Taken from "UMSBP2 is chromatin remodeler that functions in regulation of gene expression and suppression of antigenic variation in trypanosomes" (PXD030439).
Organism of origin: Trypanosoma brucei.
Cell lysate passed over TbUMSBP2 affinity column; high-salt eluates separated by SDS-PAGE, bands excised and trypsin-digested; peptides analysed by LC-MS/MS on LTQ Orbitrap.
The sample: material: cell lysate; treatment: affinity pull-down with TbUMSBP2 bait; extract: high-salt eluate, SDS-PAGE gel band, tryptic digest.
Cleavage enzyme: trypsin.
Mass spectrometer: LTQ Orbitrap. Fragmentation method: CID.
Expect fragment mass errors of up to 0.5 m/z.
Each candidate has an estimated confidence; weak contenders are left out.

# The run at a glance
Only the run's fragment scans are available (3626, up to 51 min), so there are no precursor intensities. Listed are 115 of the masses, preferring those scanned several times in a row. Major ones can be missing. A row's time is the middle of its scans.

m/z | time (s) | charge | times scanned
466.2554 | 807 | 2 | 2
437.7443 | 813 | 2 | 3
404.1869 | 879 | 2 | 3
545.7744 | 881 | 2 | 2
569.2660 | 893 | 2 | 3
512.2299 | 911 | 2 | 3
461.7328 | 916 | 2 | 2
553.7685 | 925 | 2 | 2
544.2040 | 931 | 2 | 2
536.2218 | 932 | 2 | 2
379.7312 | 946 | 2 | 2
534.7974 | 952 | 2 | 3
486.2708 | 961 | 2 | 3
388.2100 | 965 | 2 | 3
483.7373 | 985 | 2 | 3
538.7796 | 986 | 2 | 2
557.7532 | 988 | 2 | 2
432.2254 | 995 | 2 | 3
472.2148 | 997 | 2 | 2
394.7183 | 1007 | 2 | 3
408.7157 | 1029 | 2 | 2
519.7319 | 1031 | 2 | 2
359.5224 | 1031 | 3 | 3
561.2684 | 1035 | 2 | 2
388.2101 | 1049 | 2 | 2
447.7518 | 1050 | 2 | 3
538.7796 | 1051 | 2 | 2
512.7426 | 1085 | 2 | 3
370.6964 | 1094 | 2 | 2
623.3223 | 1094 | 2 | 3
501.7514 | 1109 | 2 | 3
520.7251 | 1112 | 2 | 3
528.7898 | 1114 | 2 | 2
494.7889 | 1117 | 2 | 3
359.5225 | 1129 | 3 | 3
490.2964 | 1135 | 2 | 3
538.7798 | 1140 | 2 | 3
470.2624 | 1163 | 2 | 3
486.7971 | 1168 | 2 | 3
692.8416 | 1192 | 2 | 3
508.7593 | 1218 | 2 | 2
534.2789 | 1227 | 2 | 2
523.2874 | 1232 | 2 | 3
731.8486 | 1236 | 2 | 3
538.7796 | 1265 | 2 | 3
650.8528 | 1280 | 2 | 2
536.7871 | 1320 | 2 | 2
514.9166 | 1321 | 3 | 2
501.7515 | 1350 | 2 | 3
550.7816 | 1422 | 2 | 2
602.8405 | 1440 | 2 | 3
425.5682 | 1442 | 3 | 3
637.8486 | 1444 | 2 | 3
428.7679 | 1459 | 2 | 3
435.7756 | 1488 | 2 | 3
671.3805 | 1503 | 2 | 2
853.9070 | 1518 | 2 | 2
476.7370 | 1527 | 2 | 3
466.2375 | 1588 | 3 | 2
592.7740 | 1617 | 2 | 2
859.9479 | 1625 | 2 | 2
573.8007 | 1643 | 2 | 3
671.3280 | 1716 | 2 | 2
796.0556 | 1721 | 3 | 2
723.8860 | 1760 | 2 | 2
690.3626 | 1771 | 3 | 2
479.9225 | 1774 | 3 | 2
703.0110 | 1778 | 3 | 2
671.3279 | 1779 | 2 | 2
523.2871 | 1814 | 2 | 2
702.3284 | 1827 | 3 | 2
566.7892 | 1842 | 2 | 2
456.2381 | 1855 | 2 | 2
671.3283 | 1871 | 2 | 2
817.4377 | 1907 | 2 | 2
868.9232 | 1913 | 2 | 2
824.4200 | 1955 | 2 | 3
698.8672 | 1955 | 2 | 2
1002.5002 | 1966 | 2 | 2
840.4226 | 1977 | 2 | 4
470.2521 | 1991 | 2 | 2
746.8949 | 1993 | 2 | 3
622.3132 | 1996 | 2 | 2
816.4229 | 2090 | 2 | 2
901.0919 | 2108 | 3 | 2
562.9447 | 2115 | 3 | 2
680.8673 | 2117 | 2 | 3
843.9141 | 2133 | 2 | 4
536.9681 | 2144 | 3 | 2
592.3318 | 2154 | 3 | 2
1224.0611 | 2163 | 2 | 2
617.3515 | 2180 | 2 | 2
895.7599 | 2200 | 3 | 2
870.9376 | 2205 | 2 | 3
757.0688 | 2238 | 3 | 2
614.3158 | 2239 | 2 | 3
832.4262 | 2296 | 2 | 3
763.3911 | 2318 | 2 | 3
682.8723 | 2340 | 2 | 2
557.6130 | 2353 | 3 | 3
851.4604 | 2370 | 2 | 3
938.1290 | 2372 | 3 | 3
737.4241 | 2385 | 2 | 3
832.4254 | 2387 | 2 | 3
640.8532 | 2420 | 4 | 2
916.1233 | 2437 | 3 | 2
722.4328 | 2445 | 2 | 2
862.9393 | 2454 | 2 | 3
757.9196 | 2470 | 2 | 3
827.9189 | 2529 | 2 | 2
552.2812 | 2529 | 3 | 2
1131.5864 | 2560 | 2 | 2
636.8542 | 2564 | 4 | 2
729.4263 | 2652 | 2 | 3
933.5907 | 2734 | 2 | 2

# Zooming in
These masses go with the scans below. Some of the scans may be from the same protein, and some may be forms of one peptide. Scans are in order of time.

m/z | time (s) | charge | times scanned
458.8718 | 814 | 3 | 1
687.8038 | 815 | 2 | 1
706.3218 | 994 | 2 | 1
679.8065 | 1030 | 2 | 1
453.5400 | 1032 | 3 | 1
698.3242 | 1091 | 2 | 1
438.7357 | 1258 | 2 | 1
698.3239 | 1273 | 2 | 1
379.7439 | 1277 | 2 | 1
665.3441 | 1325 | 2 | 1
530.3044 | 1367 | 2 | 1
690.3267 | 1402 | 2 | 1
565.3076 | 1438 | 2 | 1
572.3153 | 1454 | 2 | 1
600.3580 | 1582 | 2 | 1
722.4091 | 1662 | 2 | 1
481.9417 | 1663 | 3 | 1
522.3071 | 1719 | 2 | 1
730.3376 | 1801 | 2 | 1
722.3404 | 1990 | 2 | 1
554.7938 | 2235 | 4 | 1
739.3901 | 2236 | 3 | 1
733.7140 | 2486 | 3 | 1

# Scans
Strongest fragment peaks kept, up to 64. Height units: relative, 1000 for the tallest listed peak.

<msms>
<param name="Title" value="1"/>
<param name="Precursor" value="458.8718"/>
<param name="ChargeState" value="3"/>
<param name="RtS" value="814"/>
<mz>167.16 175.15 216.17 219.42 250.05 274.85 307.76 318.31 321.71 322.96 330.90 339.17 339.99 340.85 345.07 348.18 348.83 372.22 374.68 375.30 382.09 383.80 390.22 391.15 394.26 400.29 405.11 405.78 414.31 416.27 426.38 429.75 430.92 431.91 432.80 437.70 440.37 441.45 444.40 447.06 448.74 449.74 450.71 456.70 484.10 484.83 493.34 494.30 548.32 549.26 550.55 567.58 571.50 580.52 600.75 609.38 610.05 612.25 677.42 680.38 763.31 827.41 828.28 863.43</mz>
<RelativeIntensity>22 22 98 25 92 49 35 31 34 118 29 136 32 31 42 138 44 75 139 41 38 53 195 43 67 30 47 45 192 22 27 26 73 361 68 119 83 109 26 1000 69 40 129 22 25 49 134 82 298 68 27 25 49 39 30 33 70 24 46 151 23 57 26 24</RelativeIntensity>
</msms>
ID: SKDYDAM[Oxidation]SANTR
Conf.: confident
Protein: RuvB-like helicase (Tb04.29M18.640, Q583J3)
Peak annotations:
ion	m/z
y(1)	175.15
y(3)	390.22
y(5)	548.32
y(6)(2+)	348.18
y(7)(2+)	383.80
y(8)(2+)	441.45
b(2)	216.17
b(5)	609.38
b(6)	680.38
b(7)	827.41
b(7)(2+)	414.31
b(9)(2+)	493.34
b(11)(2+)	600.75
y(3)-H2O	372.22
y(6)-H2O(2+)	339.17
y(7)-H2O(2+)	374.68
y(3) isotope	391.15
y(5) isotope	549.26
b(7) isotope	828.28

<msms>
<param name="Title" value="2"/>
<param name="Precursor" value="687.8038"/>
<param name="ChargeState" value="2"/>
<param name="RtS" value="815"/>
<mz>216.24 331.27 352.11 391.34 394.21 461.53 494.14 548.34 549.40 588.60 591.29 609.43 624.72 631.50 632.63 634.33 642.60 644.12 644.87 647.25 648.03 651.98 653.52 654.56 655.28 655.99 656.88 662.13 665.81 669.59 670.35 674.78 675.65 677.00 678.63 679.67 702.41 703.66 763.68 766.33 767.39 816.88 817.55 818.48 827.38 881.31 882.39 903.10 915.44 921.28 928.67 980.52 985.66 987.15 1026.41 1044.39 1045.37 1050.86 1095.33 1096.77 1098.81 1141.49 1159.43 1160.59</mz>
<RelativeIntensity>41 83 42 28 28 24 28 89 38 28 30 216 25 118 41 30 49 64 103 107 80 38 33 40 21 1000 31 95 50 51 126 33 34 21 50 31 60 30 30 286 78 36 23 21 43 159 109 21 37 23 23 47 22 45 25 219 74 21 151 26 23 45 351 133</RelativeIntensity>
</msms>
Same neutral mass as scan 1, in a different charge state and at about the same time. The peaks in common include that scan's b(2), b(5), b(7) and y(5).
ID: SKDYDAM[Oxidation]SANTR
Conf.: confident
Protein: RuvB-like helicase (Tb04.29M18.640, Q583J3)
Peak annotations:
ion	m/z
y(5)	548.34
y(7)	766.33
y(8)	881.31
y(9)	1044.39
y(10)	1159.43
b(2)	216.24
b(3)	331.27
b(4)	494.14
b(5)	609.43
b(7)	827.38
y(9)-H2O	1026.41
y(10)-H2O	1141.49
b(5)-H2O	591.29
b(6)-H2O	662.13
y(5) isotope	549.40
y(7) isotope	767.39
y(8) isotope	882.39
y(9) isotope	1045.37
y(10) isotope	1160.59

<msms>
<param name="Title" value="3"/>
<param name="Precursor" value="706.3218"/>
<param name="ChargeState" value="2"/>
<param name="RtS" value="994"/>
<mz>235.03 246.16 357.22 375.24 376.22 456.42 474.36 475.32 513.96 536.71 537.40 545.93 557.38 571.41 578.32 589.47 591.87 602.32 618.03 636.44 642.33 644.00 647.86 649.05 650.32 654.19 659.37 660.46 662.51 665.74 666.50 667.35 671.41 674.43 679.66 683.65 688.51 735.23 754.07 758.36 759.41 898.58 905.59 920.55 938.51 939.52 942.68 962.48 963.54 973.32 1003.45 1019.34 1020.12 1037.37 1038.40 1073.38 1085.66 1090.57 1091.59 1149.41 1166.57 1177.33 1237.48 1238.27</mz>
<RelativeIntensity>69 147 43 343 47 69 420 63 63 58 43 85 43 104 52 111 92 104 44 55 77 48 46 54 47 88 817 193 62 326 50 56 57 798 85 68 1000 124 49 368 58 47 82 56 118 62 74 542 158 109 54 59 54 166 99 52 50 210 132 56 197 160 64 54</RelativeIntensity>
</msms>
ID: M[Oxidation]SSQGM[Oxidation]VGQVEAR
Conf.: confident
Protein: RuvB-like helicase (Tb04.29M18.640, Q583J3)
Peak annotations:
ion	m/z
y(2)	246.16
y(3)	375.24
y(4)	474.36
y(5)	602.32
y(6)	659.37
y(7)	758.36
y(8)	905.59
y(9)	962.48
y(10)	1090.57
y(10)(2+)	545.93
y(11)(2+)	589.47
b(2)	235.03
b(6)	654.19
b(9)	938.51
b(10)	1037.37
b(11)	1166.57
b(12)	1237.48
y(3)-H2O	357.22
y(6)-NH3	642.33
b(7)-H2O	735.23
b(11)-NH3	1149.41
y(3) isotope	376.22
y(4) isotope	475.32
y(6) isotope	660.46
y(7) isotope	759.41
b(9) isotope	939.52
y(9) isotope	963.54
b(10) isotope	1038.40
y(10) isotope	1091.59

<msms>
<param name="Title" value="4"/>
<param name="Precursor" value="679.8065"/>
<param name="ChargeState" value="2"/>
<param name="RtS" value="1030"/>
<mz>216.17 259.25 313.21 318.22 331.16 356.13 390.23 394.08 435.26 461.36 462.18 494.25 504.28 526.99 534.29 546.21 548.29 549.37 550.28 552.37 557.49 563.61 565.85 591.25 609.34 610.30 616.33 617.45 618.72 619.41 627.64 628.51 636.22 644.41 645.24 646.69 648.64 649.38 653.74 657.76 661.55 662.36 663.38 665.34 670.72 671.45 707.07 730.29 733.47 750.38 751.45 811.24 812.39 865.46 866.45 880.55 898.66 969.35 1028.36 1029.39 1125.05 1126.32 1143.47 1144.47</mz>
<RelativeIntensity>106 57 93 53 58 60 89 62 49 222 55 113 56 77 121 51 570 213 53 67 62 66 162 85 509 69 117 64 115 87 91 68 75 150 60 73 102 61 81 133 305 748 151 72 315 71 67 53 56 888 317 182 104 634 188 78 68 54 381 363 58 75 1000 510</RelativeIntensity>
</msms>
Relative to scan 2, the neutral mass is about 15.99 Da lighter. Shared peaks include scan 2's b(2), b(3), b(4), b(5) and y(5). Moved by the same mass: that scan's b(7) to 811.24, y(7) to 750.38, y(8) to 865.46, y(9) to 1028.36, y(10) to 1143.47.
ID: SKDYDAMSANTR
Conf.: confident
Protein: RuvB-like helicase (Tb04.29M18.640, Q583J3)
Peak annotations:
ion	m/z
y(3)	390.23
y(4)	461.36
y(5)	548.29
y(7)	750.38
y(8)	865.46
y(9)	1028.36
y(10)	1143.47
y(11)(2+)	636.22
b(2)	216.17
b(3)	331.16
b(4)	494.25
b(5)	609.34
b(7)	811.24
b(9)	969.35
y(2)-NH3	259.25
b(3)-H2O	313.21
b(5)-H2O	591.25
y(6)-NH3 or b(6)-H2O	662.36
p-H2O(2+)	670.72
y(4) isotope	462.18
y(5) isotope	549.37
b(5) isotope	610.30
y(7) isotope	751.45
b(7) isotope	812.39
y(8) isotope	866.45
y(10) isotope	1144.47

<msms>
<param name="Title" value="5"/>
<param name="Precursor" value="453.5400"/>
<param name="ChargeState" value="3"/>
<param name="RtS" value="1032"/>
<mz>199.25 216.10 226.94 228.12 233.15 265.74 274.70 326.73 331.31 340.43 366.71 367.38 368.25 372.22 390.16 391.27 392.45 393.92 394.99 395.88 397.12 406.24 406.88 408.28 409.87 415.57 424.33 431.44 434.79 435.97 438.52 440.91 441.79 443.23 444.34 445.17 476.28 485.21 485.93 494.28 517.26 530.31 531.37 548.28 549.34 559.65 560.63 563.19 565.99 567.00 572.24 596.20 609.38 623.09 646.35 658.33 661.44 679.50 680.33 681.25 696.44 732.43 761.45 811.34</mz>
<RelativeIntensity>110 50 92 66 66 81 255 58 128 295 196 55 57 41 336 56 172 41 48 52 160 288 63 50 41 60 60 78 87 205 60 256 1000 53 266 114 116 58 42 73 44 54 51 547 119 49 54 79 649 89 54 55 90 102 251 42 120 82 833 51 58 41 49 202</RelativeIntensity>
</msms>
The same neutral mass as scan 4, at another charge and at about the same time. Shared peaks include scan 4's b(2), b(4), b(5), b(7), y(3) and y(5).
ID: SKDYDAMSANTR
Conf.: confident
Protein: RuvB-like helicase (Tb04.29M18.640, Q583J3)
Peak annotations:
ion	m/z
y(3)	390.16
y(5)	548.28
y(5)(2+)	274.70
y(6)(2+)	340.43
y(10)(2+)	572.24
b(2)	216.10
b(4)	494.28
b(5)	609.38
b(6)	680.33
b(7)	811.34
b(7)(2+)	406.24
b(9)(2+)	485.21
y(3)-H2O	372.22
y(4)-H2O	443.23
y(5)-H2O	530.31
y(7)-H2O(2+)	366.71
b(8)-H2O(2+)	440.91
b(3) or y(6)-H2O(2+)	331.31
b(4)-H2O or b(9)-H2O(2+)	476.28
y(3) isotope	391.27
y(5) isotope	549.34
b(6) isotope	681.25

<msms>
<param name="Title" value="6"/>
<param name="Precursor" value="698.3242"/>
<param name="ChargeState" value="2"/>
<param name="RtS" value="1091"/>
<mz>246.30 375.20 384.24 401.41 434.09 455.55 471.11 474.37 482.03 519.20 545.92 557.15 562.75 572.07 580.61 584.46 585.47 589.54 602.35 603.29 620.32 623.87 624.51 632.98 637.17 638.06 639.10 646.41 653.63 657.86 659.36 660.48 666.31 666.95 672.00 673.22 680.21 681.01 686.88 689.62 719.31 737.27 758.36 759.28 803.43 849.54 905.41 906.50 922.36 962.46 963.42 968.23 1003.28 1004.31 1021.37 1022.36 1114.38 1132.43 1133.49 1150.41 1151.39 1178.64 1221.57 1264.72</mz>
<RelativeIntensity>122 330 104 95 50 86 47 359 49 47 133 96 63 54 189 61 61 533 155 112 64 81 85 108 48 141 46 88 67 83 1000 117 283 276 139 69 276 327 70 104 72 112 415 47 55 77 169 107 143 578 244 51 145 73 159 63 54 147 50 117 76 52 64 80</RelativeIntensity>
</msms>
Against scan 3, this peptide measures about 16.00 Da lighter. Shared peaks include scan 3's y(4), y(5), y(6), y(7), y(8), y(9), y(10)(2+) and y(11)(2+). Moved by the same mass: that scan's b(9) to 922.36, b(10) to 1021.37, b(11) to 1150.41, b(12) to 1221.57.
ID: MSSQGM[Oxidation]VGQVEAR
Conf.: confident
Protein: RuvB-like helicase (Tb04.29M18.640, Q583J3)
Peak annotations:
ion	m/z
y(3)	375.20
y(4)	474.37
y(5)	602.35
y(6)	659.36
y(7)	758.36
y(8)	905.41
y(9)	962.46
y(10)(2+)	545.92
y(11)(2+)	589.54
y(12)	1264.72
y(12)(2+)	632.98
b(4)	434.09
b(7)	737.27
b(9)	922.36
b(10)	1021.37
b(11)	1150.41
b(12)	1221.57
y(12)-H2O(2+)	623.87
b(6)-H2O	620.32
b(7)-H2O	719.31
b(11)-H2O	1132.43
p-H2O(2+)	689.62
y(6) isotope	660.48
y(7) isotope	759.28
y(8) isotope	906.50
y(9) isotope	963.42
b(10) isotope	1022.36
b(11) isotope	1151.39

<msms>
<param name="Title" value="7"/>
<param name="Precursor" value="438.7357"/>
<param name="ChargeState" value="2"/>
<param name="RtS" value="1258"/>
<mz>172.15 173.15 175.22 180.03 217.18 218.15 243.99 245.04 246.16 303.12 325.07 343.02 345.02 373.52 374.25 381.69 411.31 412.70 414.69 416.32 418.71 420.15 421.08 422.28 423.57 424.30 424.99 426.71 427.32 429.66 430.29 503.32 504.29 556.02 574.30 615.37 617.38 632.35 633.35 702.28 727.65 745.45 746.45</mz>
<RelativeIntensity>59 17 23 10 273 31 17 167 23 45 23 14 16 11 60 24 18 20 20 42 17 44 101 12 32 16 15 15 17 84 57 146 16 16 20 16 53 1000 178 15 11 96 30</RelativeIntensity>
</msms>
ID: MIESLQR
Conf.: confident
Protein: RuvB-like helicase (Tb04.29M18.640, Q583J3)
Peak annotations:
ion	m/z
y(1)	175.22
y(2)	303.12
y(3)	416.32
y(4)	503.32
y(5)	632.35
y(6)	745.45
b(2)	245.04
b(3)	374.25
a(2)	217.18
p-H2O(2+)	429.66
y(4) isotope	504.29
y(5) isotope	633.35
y(6) isotope	746.45

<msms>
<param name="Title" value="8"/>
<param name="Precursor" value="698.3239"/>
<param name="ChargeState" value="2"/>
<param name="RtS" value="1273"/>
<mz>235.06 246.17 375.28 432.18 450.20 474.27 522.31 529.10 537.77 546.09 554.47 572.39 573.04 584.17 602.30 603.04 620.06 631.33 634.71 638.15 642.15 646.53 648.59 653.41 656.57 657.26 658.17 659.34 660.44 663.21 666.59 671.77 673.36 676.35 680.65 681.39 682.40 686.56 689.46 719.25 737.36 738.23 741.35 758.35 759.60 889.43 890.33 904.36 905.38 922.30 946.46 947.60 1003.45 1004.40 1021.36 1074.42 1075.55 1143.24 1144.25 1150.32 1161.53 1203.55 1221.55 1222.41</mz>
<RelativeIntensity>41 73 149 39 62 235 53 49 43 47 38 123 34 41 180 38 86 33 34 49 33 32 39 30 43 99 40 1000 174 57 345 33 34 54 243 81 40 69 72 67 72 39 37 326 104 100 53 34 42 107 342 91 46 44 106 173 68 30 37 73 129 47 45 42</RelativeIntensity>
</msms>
The same precursor as scan 6, but 3 min later. A modification may sit on another residue here, which would move the fragments between the two sites. Shared peaks include that scan's b(10), b(11), b(12), y(3), y(4), y(5), y(6) and y(7).
ID: M[Oxidation]SSQGMVGQVEAR
Conf.: confident
Protein: RuvB-like helicase (Tb04.29M18.640, Q583J3)
Peak annotations:
ion	m/z
y(2)	246.17
y(3)	375.28
y(4)	474.27
y(5)	602.30
y(6)	659.34
y(7)	758.35
y(8)	889.43
y(9)	946.46
y(10)	1074.42
y(10)(2+)	537.77
y(11)	1161.53
b(2)	235.06
b(4)	450.20
b(6)	638.15
b(7)	737.36
b(9)	922.30
b(10)	1021.36
b(11)	1150.32
b(12)	1221.55
y(7)-NH3	741.35
y(11)-H2O(2+)	572.39
b(4)-H2O	432.18
b(6)-H2O	620.06
b(7)-H2O	719.25
b(9)-H2O	904.36
b(9)-NH3	905.38
b(10)-H2O	1003.45
b(12)-H2O	1203.55
p-H2O(2+)	689.46
y(6) isotope	660.44
b(7) isotope	738.23
y(8) isotope	890.33
y(9) isotope	947.60
y(10) isotope	1075.55
b(12) isotope	1222.41

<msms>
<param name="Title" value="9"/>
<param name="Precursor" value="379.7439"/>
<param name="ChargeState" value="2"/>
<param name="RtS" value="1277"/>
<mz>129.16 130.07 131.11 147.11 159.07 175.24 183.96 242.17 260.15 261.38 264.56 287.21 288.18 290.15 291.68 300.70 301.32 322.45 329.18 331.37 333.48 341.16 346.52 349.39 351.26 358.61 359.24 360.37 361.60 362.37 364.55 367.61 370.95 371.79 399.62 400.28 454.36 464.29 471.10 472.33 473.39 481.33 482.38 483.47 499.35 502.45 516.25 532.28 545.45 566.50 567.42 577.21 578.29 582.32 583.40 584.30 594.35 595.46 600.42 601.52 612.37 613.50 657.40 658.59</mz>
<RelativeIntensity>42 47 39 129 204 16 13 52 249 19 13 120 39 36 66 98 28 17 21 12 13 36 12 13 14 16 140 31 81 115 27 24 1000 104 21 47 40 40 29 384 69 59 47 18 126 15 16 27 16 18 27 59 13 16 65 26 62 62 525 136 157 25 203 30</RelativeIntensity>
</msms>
ID: TGQLVLK
Conf.: confident
Protein: RuvB-like helicase (Tb04.29M18.640, Q583J3)
Peak annotations:
ion	m/z
y(1)	147.11
y(2)	260.15
y(3)	359.24
y(4)	472.33
y(5)	600.42
y(5)(2+)	300.70
y(6)	657.40
y(6)(2+)	329.18
b(2)	159.07
b(3)	287.21
b(4)	400.28
b(5)	499.35
b(6)	612.37
y(1)-H2O	129.16
y(1)-NH3	130.07
y(2)-H2O	242.17
y(4)-H2O	454.36
y(5)-NH3	583.40
b(5)-H2O	481.33
b(6)-H2O	594.35
p-H2O(2+)	370.95
y(3) isotope	360.37
y(4) isotope	473.39
y(5)-NH3 isotope	584.30
y(5) isotope	601.52
b(6) isotope	613.50
y(6) isotope	658.59

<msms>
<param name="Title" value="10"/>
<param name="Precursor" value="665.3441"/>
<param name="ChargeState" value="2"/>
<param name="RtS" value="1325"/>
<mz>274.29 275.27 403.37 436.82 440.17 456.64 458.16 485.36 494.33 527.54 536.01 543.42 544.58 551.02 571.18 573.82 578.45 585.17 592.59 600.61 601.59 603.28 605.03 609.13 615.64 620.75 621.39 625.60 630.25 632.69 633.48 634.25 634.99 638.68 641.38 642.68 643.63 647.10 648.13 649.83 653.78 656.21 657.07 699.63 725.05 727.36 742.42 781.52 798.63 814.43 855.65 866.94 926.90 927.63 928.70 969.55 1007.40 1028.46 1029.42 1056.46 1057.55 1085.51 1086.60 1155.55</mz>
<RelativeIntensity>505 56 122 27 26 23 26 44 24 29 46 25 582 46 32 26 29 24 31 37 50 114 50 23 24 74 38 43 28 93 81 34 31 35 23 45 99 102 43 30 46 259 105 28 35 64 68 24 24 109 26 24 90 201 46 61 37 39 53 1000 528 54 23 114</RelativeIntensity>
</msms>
ID: [Acetyl]-AETNIRAEEVR
Conf.: confident
Protein: RuvB-like helicase (Tb04.29M18.640, Q583J3)
Peak annotations:
ion	m/z
y(2)	274.29
y(3)	403.37
y(5)	603.28
y(7)(2+)	436.82
y(9)(2+)	544.58
b(4)	458.16
b(5)	571.18
b(6)	727.36
b(8)	927.63
b(9)	1056.46
b(10)	1155.55
y(6)-NH3	742.42
y(8)-NH3	969.55
b(4)-H2O	440.17
a(9)	1028.46
p-H2O(2+)	656.21
b(8) isotope	928.70
b(9) isotope	1057.55

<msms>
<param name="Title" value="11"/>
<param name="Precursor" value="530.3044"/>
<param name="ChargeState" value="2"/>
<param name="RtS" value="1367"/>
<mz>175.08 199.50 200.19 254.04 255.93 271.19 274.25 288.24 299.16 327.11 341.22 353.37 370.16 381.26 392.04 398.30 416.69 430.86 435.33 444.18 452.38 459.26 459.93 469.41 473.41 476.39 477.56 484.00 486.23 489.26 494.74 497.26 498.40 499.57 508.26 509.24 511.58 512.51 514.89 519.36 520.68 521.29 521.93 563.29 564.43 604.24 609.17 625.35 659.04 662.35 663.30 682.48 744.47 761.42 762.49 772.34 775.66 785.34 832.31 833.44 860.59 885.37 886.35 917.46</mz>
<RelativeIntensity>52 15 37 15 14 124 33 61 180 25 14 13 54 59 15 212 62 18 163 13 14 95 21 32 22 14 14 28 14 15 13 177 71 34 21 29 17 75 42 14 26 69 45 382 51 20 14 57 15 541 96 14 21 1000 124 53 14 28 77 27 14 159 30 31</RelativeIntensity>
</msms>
ID: AAGVVVQM[Oxidation]IR
Conf.: confident
Protein: RuvB-like helicase (Tb04.29M18.640, Q583J3)
Peak annotations:
ion	m/z
y(1)	175.08
y(2)	288.24
y(3)	435.33
y(4)	563.29
y(5)	662.35
y(6)	761.42
y(8)	917.46
y(8)(2+)	459.26
b(3)	200.19
b(4)	299.16
b(5)	398.30
b(6)	497.26
b(7)	625.35
b(8)	772.34
b(9)	885.37
a(4) or y(2)-NH3	271.19
p-H2O(2+)	521.29
b(6) isotope	498.40
y(4) isotope	564.43
y(5) isotope	663.30
y(6) isotope	762.49
b(9) isotope	886.35

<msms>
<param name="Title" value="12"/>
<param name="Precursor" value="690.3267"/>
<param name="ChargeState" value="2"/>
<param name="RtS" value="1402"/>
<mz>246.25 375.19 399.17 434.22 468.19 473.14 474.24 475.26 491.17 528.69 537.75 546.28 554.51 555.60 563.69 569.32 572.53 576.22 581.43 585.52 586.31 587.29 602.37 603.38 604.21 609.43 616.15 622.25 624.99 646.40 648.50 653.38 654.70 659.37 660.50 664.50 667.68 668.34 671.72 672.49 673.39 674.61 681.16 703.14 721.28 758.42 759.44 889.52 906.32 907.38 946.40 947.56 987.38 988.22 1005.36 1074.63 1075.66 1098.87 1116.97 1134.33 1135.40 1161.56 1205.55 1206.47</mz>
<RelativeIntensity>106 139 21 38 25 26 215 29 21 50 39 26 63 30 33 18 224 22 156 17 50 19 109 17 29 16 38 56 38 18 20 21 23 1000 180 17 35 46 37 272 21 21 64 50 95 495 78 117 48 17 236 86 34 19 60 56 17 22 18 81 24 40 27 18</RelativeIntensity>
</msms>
Compared with scan 8, the neutral mass is about 15.99 Da lighter. The peaks in common include scan 8's y(5), y(6), y(7), y(8), y(9), y(10), y(10)(2+) and y(11). Shifted by that mass: scan 8's b(4) to 434.22, b(6) to 622.25, b(7) to 721.28, b(9) to 906.32, b(10) to 1005.36.
ID: MSSQGMVGQVEAR
Conf.: confident
Protein: RuvB-like helicase (Tb04.29M18.640, Q583J3)
Peak annotations:
ion	m/z
y(2)	246.25
y(3)	375.19
y(5)	602.37
y(6)	659.37
y(7)	758.42
y(8)	889.52
y(9)	946.40
y(10)	1074.63
y(10)(2+)	537.75
y(11)	1161.56
y(11)(2+)	581.43
y(12)(2+)	624.99
b(4)	434.22
b(5)	491.17
b(6)	622.25
b(7)	721.28
b(9)	906.32
b(10)	1005.36
b(11)	1134.33
b(12)	1205.55
y(11)-H2O(2+)	572.53
b(5)-H2O	473.14
b(6)-H2O	604.21
b(7)-H2O	703.14
b(10)-H2O	987.38
y(4) or b(5)-NH3	474.24
y(5) isotope	603.38
y(6) isotope	660.50
y(7) isotope	759.44
b(9) isotope	907.38
y(9) isotope	947.56
b(10)-H2O isotope	988.22
y(10) isotope	1075.66
b(11) isotope	1135.40
b(12) isotope	1206.47

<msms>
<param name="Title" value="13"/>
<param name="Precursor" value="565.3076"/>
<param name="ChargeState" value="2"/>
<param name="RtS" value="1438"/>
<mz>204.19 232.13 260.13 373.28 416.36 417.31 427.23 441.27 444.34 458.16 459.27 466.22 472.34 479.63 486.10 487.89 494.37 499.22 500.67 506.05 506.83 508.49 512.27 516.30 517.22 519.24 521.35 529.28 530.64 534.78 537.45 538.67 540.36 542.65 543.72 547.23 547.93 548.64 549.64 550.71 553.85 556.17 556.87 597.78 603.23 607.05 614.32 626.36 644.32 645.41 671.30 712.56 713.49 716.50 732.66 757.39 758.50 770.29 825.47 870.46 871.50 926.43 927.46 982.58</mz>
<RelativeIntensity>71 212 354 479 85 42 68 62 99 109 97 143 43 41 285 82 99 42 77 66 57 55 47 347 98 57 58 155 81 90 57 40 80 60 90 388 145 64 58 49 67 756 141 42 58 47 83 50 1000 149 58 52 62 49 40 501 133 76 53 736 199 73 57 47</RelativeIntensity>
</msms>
ID: C[Carbamidomethyl]VLLAGGPGTGK
Conf.: confident
Protein: RuvB-like helicase (Tb04.29M18.640, Q583J3)
Peak annotations:
ion	m/z
y(2)	204.19
y(5)	459.27
y(6)	516.30
y(8)	644.32
y(9)	757.39
y(10)	870.46
b(2)	260.13
b(3)	373.28
b(6)	614.32
b(7)	671.30
b(9)	825.47
b(10)	926.43
y(5)-H2O	441.27
y(6)-NH3	499.22
y(8)-H2O	626.36
a(2)	232.13
a(5)	529.28
p-H2O(2+)	556.17
y(6) isotope	517.22
y(8) isotope	645.41
y(9) isotope	758.50
y(10) isotope	871.50

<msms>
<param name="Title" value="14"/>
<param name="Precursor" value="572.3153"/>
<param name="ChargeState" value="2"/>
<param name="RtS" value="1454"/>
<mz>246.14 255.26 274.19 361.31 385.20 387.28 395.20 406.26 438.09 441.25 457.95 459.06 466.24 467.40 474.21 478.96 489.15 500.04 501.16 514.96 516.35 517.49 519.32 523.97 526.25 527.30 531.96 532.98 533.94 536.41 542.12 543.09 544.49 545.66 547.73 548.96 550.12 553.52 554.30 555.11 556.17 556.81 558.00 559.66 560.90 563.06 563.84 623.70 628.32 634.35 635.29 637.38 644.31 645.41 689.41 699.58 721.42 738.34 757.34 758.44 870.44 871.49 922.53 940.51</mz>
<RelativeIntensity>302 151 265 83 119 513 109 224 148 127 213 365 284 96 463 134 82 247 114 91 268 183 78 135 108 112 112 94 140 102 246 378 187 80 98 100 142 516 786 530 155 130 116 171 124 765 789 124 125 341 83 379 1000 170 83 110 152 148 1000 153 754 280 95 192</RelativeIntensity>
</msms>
Compared with scan 13, this peptide measures about 14.02 Da heavier. The peaks in common include that scan's y(5), y(6), y(8), y(9) and y(10). Shifted by that mass: scan 13's b(2) to 274.19, b(3) to 387.28, b(6) to 628.32, b(10) to 940.51.
ID: C[Propionamide]VLLAGGPGTGK
Conf.: likely
Protein: RuvB-like helicase (Tb04.29M18.640, Q583J3), if the peptide is right
Peak annotations:
ion	m/z
y(5)	459.06
y(6)	516.35
y(8)	644.31
y(9)	757.34
y(10)	870.44
b(2)	274.19
b(3)	387.28
b(6)	628.32
b(10)	940.51
y(5)-H2O	441.25
b(10)-H2O	922.53
a(2)	246.14
p-H2O(2+)	563.06
y(8) isotope	645.41
y(9) isotope	758.44
y(10) isotope	871.49

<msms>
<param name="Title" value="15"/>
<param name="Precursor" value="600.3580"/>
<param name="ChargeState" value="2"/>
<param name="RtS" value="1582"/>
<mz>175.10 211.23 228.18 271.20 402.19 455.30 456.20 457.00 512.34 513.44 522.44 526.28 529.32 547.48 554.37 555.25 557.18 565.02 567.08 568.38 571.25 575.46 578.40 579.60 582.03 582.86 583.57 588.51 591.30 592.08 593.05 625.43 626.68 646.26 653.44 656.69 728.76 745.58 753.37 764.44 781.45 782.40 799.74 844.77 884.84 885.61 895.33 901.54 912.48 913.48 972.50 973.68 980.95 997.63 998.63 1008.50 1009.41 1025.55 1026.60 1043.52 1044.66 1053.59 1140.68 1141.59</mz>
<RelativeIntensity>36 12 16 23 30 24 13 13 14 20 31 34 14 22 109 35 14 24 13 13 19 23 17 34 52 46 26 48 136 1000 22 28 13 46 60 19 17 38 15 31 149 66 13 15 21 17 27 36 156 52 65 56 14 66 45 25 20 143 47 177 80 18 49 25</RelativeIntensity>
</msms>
Against scan 11, this peptide measures about 140.11 Da heavier. Recurring here: scan 11's y(1). Shifted by that mass: that scan's b(8) to 912.48 (b(9) here), b(9) to 1025.55 (b(10) here), y(6) to 901.54 (y(8) here).
ID: RAAGVVVQMIR
Conf.: confident
Protein: RuvB-like helicase (Tb04.29M18.640, Q583J3)
Peak annotations:
ion	m/z
y(1)	175.10
y(5)	646.26
y(8)	901.54
y(9)	972.50
y(10)	1043.52
y(10)(2+)	522.44
b(5)	455.30
b(6)	554.37
b(7)	653.44
b(8)	781.45
b(9)	912.48
b(10)	1025.55
y(3)-NH3	402.19
b(8)-NH3	764.44
b(10)-NH3	1008.50
a(6)	526.28
a(7)	625.43
a(10)	997.63
p-H2O(2+)	591.30
b(6) isotope	555.25
b(8) isotope	782.40
b(9) isotope	913.48
b(10)-NH3 isotope	1009.41
y(10) isotope	1044.66

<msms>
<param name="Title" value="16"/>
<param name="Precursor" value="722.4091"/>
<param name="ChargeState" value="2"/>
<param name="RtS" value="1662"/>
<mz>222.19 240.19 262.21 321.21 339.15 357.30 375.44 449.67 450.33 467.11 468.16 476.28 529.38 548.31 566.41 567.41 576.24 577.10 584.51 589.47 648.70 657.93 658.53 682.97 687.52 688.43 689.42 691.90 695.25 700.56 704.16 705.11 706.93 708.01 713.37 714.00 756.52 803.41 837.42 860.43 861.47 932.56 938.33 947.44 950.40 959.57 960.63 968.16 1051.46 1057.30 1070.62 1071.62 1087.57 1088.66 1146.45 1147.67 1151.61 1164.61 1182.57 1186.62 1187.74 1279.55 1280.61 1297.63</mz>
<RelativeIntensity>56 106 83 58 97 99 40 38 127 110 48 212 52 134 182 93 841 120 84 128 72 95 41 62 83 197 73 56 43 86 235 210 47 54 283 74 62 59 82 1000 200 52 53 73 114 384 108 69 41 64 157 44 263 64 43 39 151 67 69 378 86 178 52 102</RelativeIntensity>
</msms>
ID: EKVQVGDVITIDK
Conf.: confident
Protein: RuvB-like helicase (Tb04.29M18.640, Q583J3)
Peak annotations:
ion	m/z
y(2)	262.21
y(4)	476.28
y(5)	589.47
y(6)	688.43
y(7)	803.41
y(8)	860.43
y(9)	959.57
y(10)	1087.57
y(11)	1186.62
y(12)(2+)	657.93
b(3)	357.30
b(6)(2+)	321.21
b(7)	756.52
b(11)	1182.57
b(12)	1297.63
y(10)-NH3	1070.62
b(2)-H2O	240.19
b(3)-H2O	339.15
b(5)-H2O	566.41
b(8)-H2O	837.42
b(11)-H2O	1164.61
p-H2O(2+)	713.37
y(6) isotope	689.42
y(8) isotope	861.47
y(9) isotope	960.63
y(10)-NH3 isotope	1071.62
y(10) isotope	1088.66
y(11) isotope	1187.74

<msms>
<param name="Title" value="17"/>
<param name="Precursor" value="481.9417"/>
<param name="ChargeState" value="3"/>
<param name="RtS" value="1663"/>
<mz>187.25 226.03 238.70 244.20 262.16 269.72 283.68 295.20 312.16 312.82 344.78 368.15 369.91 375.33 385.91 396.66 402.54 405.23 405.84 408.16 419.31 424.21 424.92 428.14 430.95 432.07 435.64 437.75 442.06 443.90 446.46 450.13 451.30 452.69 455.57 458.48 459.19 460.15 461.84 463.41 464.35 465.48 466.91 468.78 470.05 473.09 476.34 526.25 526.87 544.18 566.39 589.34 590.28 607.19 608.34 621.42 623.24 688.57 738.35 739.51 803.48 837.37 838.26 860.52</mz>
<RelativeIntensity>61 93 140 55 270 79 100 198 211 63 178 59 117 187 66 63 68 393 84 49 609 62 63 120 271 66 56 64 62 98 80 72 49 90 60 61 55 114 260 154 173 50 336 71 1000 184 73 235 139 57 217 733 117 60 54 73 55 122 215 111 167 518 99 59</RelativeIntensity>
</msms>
Same neutral mass as scan 16, at another charge and at about the same time. Shared peaks include scan 16's y(2), y(4), y(5), y(6), y(7) and y(8).
ID: EKVQVGDVITIDK
Conf.: confident
Protein: RuvB-like helicase (Tb04.29M18.640, Q583J3)
Peak annotations:
ion	m/z
y(2)	262.16
y(3)	375.33
y(4)	476.34
y(4)(2+)	238.70
y(5)	589.34
y(5)(2+)	295.20
y(6)	688.57
y(6)(2+)	344.78
y(7)	803.48
y(8)	860.52
y(8)(2+)	430.95
b(8)(2+)	428.14
y(2)-H2O	244.20
b(5)-H2O	566.39
b(6)-H2O(2+)	312.16
b(7)-H2O(2+)	369.91
b(8)-H2O(2+)	419.31
y(5) isotope	590.28

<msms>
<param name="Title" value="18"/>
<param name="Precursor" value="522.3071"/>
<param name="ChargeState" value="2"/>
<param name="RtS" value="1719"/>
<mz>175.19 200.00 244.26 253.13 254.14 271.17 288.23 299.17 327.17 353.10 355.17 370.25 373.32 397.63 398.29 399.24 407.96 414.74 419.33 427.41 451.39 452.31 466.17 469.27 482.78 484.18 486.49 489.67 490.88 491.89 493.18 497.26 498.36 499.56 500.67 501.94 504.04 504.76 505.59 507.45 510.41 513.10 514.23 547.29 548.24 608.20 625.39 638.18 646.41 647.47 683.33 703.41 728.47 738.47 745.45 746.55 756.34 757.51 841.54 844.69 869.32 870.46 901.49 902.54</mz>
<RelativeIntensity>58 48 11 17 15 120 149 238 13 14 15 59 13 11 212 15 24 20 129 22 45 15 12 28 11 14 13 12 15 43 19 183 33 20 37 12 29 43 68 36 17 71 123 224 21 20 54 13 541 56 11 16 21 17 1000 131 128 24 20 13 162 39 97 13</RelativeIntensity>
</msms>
Against scan 11, this peptide measures about 15.99 Da lighter. Recurring here: that scan's b(3), b(4), b(5), b(6), b(7), y(1) and y(2). Shifted by that mass: scan 11's b(8) to 756.34, y(3) to 419.33, y(4) to 547.29, y(5) to 646.41, y(6) to 745.45.
ID: AAGVVVQMIR
Conf.: confident
Protein: RuvB-like helicase (Tb04.29M18.640, Q583J3)
Peak annotations:
ion	m/z
y(1)	175.19
y(2)	288.23
y(3)	419.33
y(4)	547.29
y(5)	646.41
y(6)	745.45
y(8)	901.49
y(8)(2+)	451.39
b(3)	200.00
b(4)	299.17
b(5)	398.29
b(6)	497.26
b(7)	625.39
b(8)	756.34
a(5)	370.25
a(6)	469.27
a(4) or y(2)-NH3	271.17
p-NH3(2+)	514.23
b(5) isotope	399.24
b(6) isotope	498.36
y(4) isotope	548.24
y(5) isotope	647.47
y(6) isotope	746.55
b(8) isotope	757.51
y(8) isotope	902.54

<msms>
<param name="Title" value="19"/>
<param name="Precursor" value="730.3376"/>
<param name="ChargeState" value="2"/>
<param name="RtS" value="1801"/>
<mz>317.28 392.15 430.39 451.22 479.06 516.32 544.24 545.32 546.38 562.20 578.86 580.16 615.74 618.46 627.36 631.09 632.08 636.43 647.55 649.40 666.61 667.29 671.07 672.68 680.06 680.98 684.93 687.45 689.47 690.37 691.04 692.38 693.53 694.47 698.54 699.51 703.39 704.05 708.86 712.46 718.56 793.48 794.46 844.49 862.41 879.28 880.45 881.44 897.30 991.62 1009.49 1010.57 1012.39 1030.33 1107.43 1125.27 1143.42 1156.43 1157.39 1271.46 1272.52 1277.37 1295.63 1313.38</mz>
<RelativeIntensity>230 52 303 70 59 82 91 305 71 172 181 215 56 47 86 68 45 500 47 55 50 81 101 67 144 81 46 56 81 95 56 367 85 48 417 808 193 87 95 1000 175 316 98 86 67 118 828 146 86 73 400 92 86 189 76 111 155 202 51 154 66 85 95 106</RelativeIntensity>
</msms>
ID: TSDM[Oxidation]ESTFDLGLK
Conf.: confident
Protein: RuvB-like helicase (Tb04.29M18.640, Q583J3)
Peak annotations:
ion	m/z
y(3)	317.28
y(4)	430.39
y(5)	545.32
y(6)	692.38
y(7)	793.48
y(8)	880.45
y(9)	1009.49
y(10)	1156.43
y(10)(2+)	578.86
y(11)	1271.46
y(11)(2+)	636.43
y(12)(2+)	680.06
b(4)	451.22
b(5)	580.16
b(6)	667.29
b(9)	1030.33
b(10)	1143.42
b(12)	1313.38
y(8)-H2O	862.41
y(9)-H2O	991.62
b(5)-H2O	562.20
b(8)-H2O	897.30
b(9)-H2O	1012.39
y(5) isotope	546.38
y(6) isotope	693.53
y(7) isotope	794.46
y(8) isotope	881.44
y(9) isotope	1010.57
y(10) isotope	1157.39
y(11) isotope	1272.52

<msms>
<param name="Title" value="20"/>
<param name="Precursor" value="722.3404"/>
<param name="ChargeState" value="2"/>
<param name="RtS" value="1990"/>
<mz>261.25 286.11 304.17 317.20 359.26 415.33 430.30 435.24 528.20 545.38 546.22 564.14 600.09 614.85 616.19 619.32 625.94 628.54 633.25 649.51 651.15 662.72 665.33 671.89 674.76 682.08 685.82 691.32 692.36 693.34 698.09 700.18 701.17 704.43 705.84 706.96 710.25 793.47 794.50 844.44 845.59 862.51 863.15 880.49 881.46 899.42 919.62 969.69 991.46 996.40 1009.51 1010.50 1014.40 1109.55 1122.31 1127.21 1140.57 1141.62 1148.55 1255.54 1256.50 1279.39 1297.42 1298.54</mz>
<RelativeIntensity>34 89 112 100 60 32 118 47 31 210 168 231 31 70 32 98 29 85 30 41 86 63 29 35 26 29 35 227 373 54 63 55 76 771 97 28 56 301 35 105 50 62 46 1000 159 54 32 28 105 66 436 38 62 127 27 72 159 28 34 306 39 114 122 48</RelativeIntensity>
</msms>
Relative to scan 19, this peptide measures about 15.99 Da lighter. Shared peaks include that scan's y(3), y(4), y(5), y(6), y(7), y(8) and y(9). Moved by the same mass: that scan's b(4) to 435.24, b(5) to 564.14, b(6) to 651.15, b(9) to 1014.40, b(12) to 1297.42.
ID: TSDMESTFDLGLK
Conf.: confident
Protein: RuvB-like helicase (Tb04.29M18.640, Q583J3)
Peak annotations:
ion	m/z
y(3)	317.20
y(4)	430.30
y(5)	545.38
y(6)	692.36
y(7)	793.47
y(8)	880.49
y(9)	1009.51
y(10)	1140.57
y(11)	1255.54
y(11)(2+)	628.54
y(12)(2+)	671.89
b(3)	304.17
b(4)	435.24
b(5)	564.14
b(6)	651.15
b(8)	899.42
b(9)	1014.40
b(12)	1297.42
y(5)-NH3	528.20
y(8)-H2O	862.51
y(9)-H2O	991.46
y(11)-H2O(2+)	619.32
b(3)-H2O	286.11
b(6)-H2O	633.25
b(9)-H2O	996.40
b(10)-H2O	1109.55
y(6) isotope	693.34
y(7) isotope	794.50
y(8) isotope	881.46
y(9) isotope	1010.50
y(10) isotope	1141.62
y(11) isotope	1256.50
b(12) isotope	1298.54

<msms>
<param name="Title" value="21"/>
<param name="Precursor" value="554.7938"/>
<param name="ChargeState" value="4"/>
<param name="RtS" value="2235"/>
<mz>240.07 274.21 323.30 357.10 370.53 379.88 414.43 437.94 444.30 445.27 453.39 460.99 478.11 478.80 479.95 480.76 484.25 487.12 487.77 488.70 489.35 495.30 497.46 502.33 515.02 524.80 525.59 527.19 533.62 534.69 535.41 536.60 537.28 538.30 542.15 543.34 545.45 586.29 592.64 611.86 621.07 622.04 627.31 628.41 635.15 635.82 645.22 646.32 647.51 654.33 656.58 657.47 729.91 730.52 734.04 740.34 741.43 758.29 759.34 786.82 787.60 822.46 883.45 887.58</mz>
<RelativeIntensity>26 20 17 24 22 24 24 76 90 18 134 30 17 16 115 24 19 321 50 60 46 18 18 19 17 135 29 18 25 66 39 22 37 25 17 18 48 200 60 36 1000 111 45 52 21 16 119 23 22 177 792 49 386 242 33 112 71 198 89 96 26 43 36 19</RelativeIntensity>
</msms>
ID: QQGFLALFAGDTGEIKHEVR
Conf.: confident
Protein: RuvB-like helicase (Tb04.29M18.640, Q583J3)
Peak annotations:
ion	m/z
y(11)(2+)	621.07
y(12)(2+)	656.58
y(13)(2+)	729.91
y(13)(3+)	487.12
y(14)(2+)	786.82
y(14)(3+)	524.80
y(16)(3+)	586.29
b(6)	645.22
b(7)	758.29
b(8)(2+)	453.39
b(2)-NH3	240.07
b(6)-H2O	627.31
b(7)-H2O	740.34
b(4)-NH3 or b(8)-H2O(2+)	444.30
b(6) isotope	646.32
b(7) isotope	759.34

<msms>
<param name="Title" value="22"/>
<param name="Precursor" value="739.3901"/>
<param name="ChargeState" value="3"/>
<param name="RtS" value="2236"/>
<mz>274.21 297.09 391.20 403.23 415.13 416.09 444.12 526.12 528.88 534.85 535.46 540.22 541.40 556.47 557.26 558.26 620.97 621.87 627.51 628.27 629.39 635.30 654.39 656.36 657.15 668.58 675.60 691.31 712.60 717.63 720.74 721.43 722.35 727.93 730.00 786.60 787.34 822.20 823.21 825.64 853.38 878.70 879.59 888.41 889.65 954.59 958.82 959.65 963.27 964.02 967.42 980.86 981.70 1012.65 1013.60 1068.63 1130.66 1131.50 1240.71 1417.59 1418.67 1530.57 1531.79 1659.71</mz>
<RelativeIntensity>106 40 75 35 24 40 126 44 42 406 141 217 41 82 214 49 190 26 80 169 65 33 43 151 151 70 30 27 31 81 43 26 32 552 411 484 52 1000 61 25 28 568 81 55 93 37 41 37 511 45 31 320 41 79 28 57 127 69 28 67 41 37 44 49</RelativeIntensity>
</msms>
Same neutral mass as scan 21, at another charge and at about the same time. The peaks in common include scan 21's y(11)(2+), y(12)(2+), y(13)(2+) and y(14)(2+).
ID: QQGFLALFAGDTGEIKHEVR
Conf.: confident
Protein: RuvB-like helicase (Tb04.29M18.640, Q583J3)
Peak annotations:
ion	m/z
y(2)	274.21
y(3)	403.23
y(4)	540.22
y(5)	668.58
y(6)(2+)	391.20
y(8)	967.42
y(9)	1068.63
y(9)(2+)	534.85
y(11)	1240.71
y(11)(2+)	620.97
y(12)(2+)	656.36
y(13)(2+)	730.00
y(14)(2+)	786.60
y(15)(2+)	822.20
y(16)(2+)	878.70
y(18)(2+)	980.86
b(3)-NH3	297.09
b(4)-NH3	444.12
b(5)-H2O	556.47
b(5)-NH3	557.26
b(6)-NH3	628.27
b(8)-NH3	888.41
b(11)-H2O	1130.66
b(14)-H2O	1417.59
b(15)-NH3	1531.79
b(18)-H2O(2+)	963.27
b(19)-H2O(2+)	1012.65
y(4) isotope	541.40
b(5)-NH3 isotope	558.26
b(6)-NH3 isotope	629.39

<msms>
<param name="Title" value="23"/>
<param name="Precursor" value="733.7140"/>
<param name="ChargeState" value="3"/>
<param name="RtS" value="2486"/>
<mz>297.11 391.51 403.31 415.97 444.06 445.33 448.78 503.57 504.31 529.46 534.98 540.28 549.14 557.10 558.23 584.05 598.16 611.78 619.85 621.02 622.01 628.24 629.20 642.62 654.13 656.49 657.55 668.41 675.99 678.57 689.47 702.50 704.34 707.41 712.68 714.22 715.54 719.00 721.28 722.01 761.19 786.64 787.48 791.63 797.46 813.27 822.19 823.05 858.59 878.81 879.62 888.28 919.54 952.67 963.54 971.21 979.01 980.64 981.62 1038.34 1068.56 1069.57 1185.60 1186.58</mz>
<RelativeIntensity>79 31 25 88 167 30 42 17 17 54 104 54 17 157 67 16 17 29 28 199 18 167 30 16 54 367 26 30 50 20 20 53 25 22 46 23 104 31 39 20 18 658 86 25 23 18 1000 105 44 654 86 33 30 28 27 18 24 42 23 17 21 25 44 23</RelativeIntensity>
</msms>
Against scan 21, the neutral mass is about 17.03 Da lighter. Shared peaks include scan 21's y(11)(2+), y(12)(2+) and y(14)(2+). Shifted by that mass: scan 21's b(6) to 628.24.
ID: [Gln->pyro-Glu]-QQGFLALFAGDTGEIKHEVR
Conf.: confident
Protein: RuvB-like helicase (Tb04.29M18.640, Q583J3)
Peak annotations:
ion	m/z
y(3)	403.31
y(4)	540.28
y(5)	668.41
y(9)	1068.56
y(9)(2+)	534.98
y(11)(2+)	621.02
y(12)(2+)	656.49
y(14)(2+)	786.64
y(15)(2+)	822.19
y(16)(2+)	878.81
y(18)(2+)	980.64
b(3)	297.11
b(4)	444.06
b(6)	628.24
b(18)(2+)	963.54
b(5) or b(11)-H2O(2+)	557.10
b(6) isotope	629.20

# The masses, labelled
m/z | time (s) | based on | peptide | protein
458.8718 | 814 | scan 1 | SKDYDAM[Oxidation]SANTR | Tb04.29M18.640
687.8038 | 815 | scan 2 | SKDYDAM[Oxidation]SANTR | Tb04.29M18.640
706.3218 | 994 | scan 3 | M[Oxidation]SSQGM[Oxidation]VGQVEAR | Tb04.29M18.640
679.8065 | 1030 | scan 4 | SKDYDAMSANTR | Tb04.29M18.640
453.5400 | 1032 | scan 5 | SKDYDAMSANTR | Tb04.29M18.640
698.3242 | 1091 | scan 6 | MSSQGM[Oxidation]VGQVEAR | Tb04.29M18.640
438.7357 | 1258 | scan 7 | MIESLQR | Tb04.29M18.640
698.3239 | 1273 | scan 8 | M[Oxidation]SSQGMVGQVEAR | Tb04.29M18.640
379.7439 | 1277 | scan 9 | TGQLVLK | Tb04.29M18.640
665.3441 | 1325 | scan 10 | [Acetyl]-AETNIRAEEVR | Tb04.29M18.640
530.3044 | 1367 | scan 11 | AAGVVVQM[Oxidation]IR | Tb04.29M18.640
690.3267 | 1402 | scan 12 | MSSQGMVGQVEAR | Tb04.29M18.640
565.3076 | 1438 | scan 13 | C[Carbamidomethyl]VLLAGGPGTGK | Tb04.29M18.640
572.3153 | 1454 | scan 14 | C[Propionamide]VLLAGGPGTGK (uncertain) | Tb04.29M18.640, if the peptide is right
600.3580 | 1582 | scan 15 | RAAGVVVQMIR | Tb04.29M18.640
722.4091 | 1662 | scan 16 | EKVQVGDVITIDK | Tb04.29M18.640
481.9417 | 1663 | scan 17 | EKVQVGDVITIDK | Tb04.29M18.640
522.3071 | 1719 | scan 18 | AAGVVVQMIR | Tb04.29M18.640
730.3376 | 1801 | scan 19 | TSDM[Oxidation]ESTFDLGLK | Tb04.29M18.640
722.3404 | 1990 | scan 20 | TSDMESTFDLGLK | Tb04.29M18.640
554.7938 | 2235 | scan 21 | QQGFLALFAGDTGEIKHEVR | Tb04.29M18.640
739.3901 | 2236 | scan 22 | QQGFLALFAGDTGEIKHEVR | Tb04.29M18.640
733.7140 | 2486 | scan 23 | [Gln->pyro-Glu]-QQGFLALFAGDTGEIKHEVR | Tb04.29M18.640

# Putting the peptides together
- Scans 1, 2, 3, 4, 5, 6, 7, 8, 9, 10, 11, 12, 13, 15, 16, 17, 18, 19, 20, 21, 22 and 23: 11 peptides of RuvB-like helicase (Tb04.29M18.640, Q583J3). These scans cover residues 2-12, 39-62, 70-81, 159-198, 213-224 and 255-274 of its 474 residues. Scan 14 may belong here too.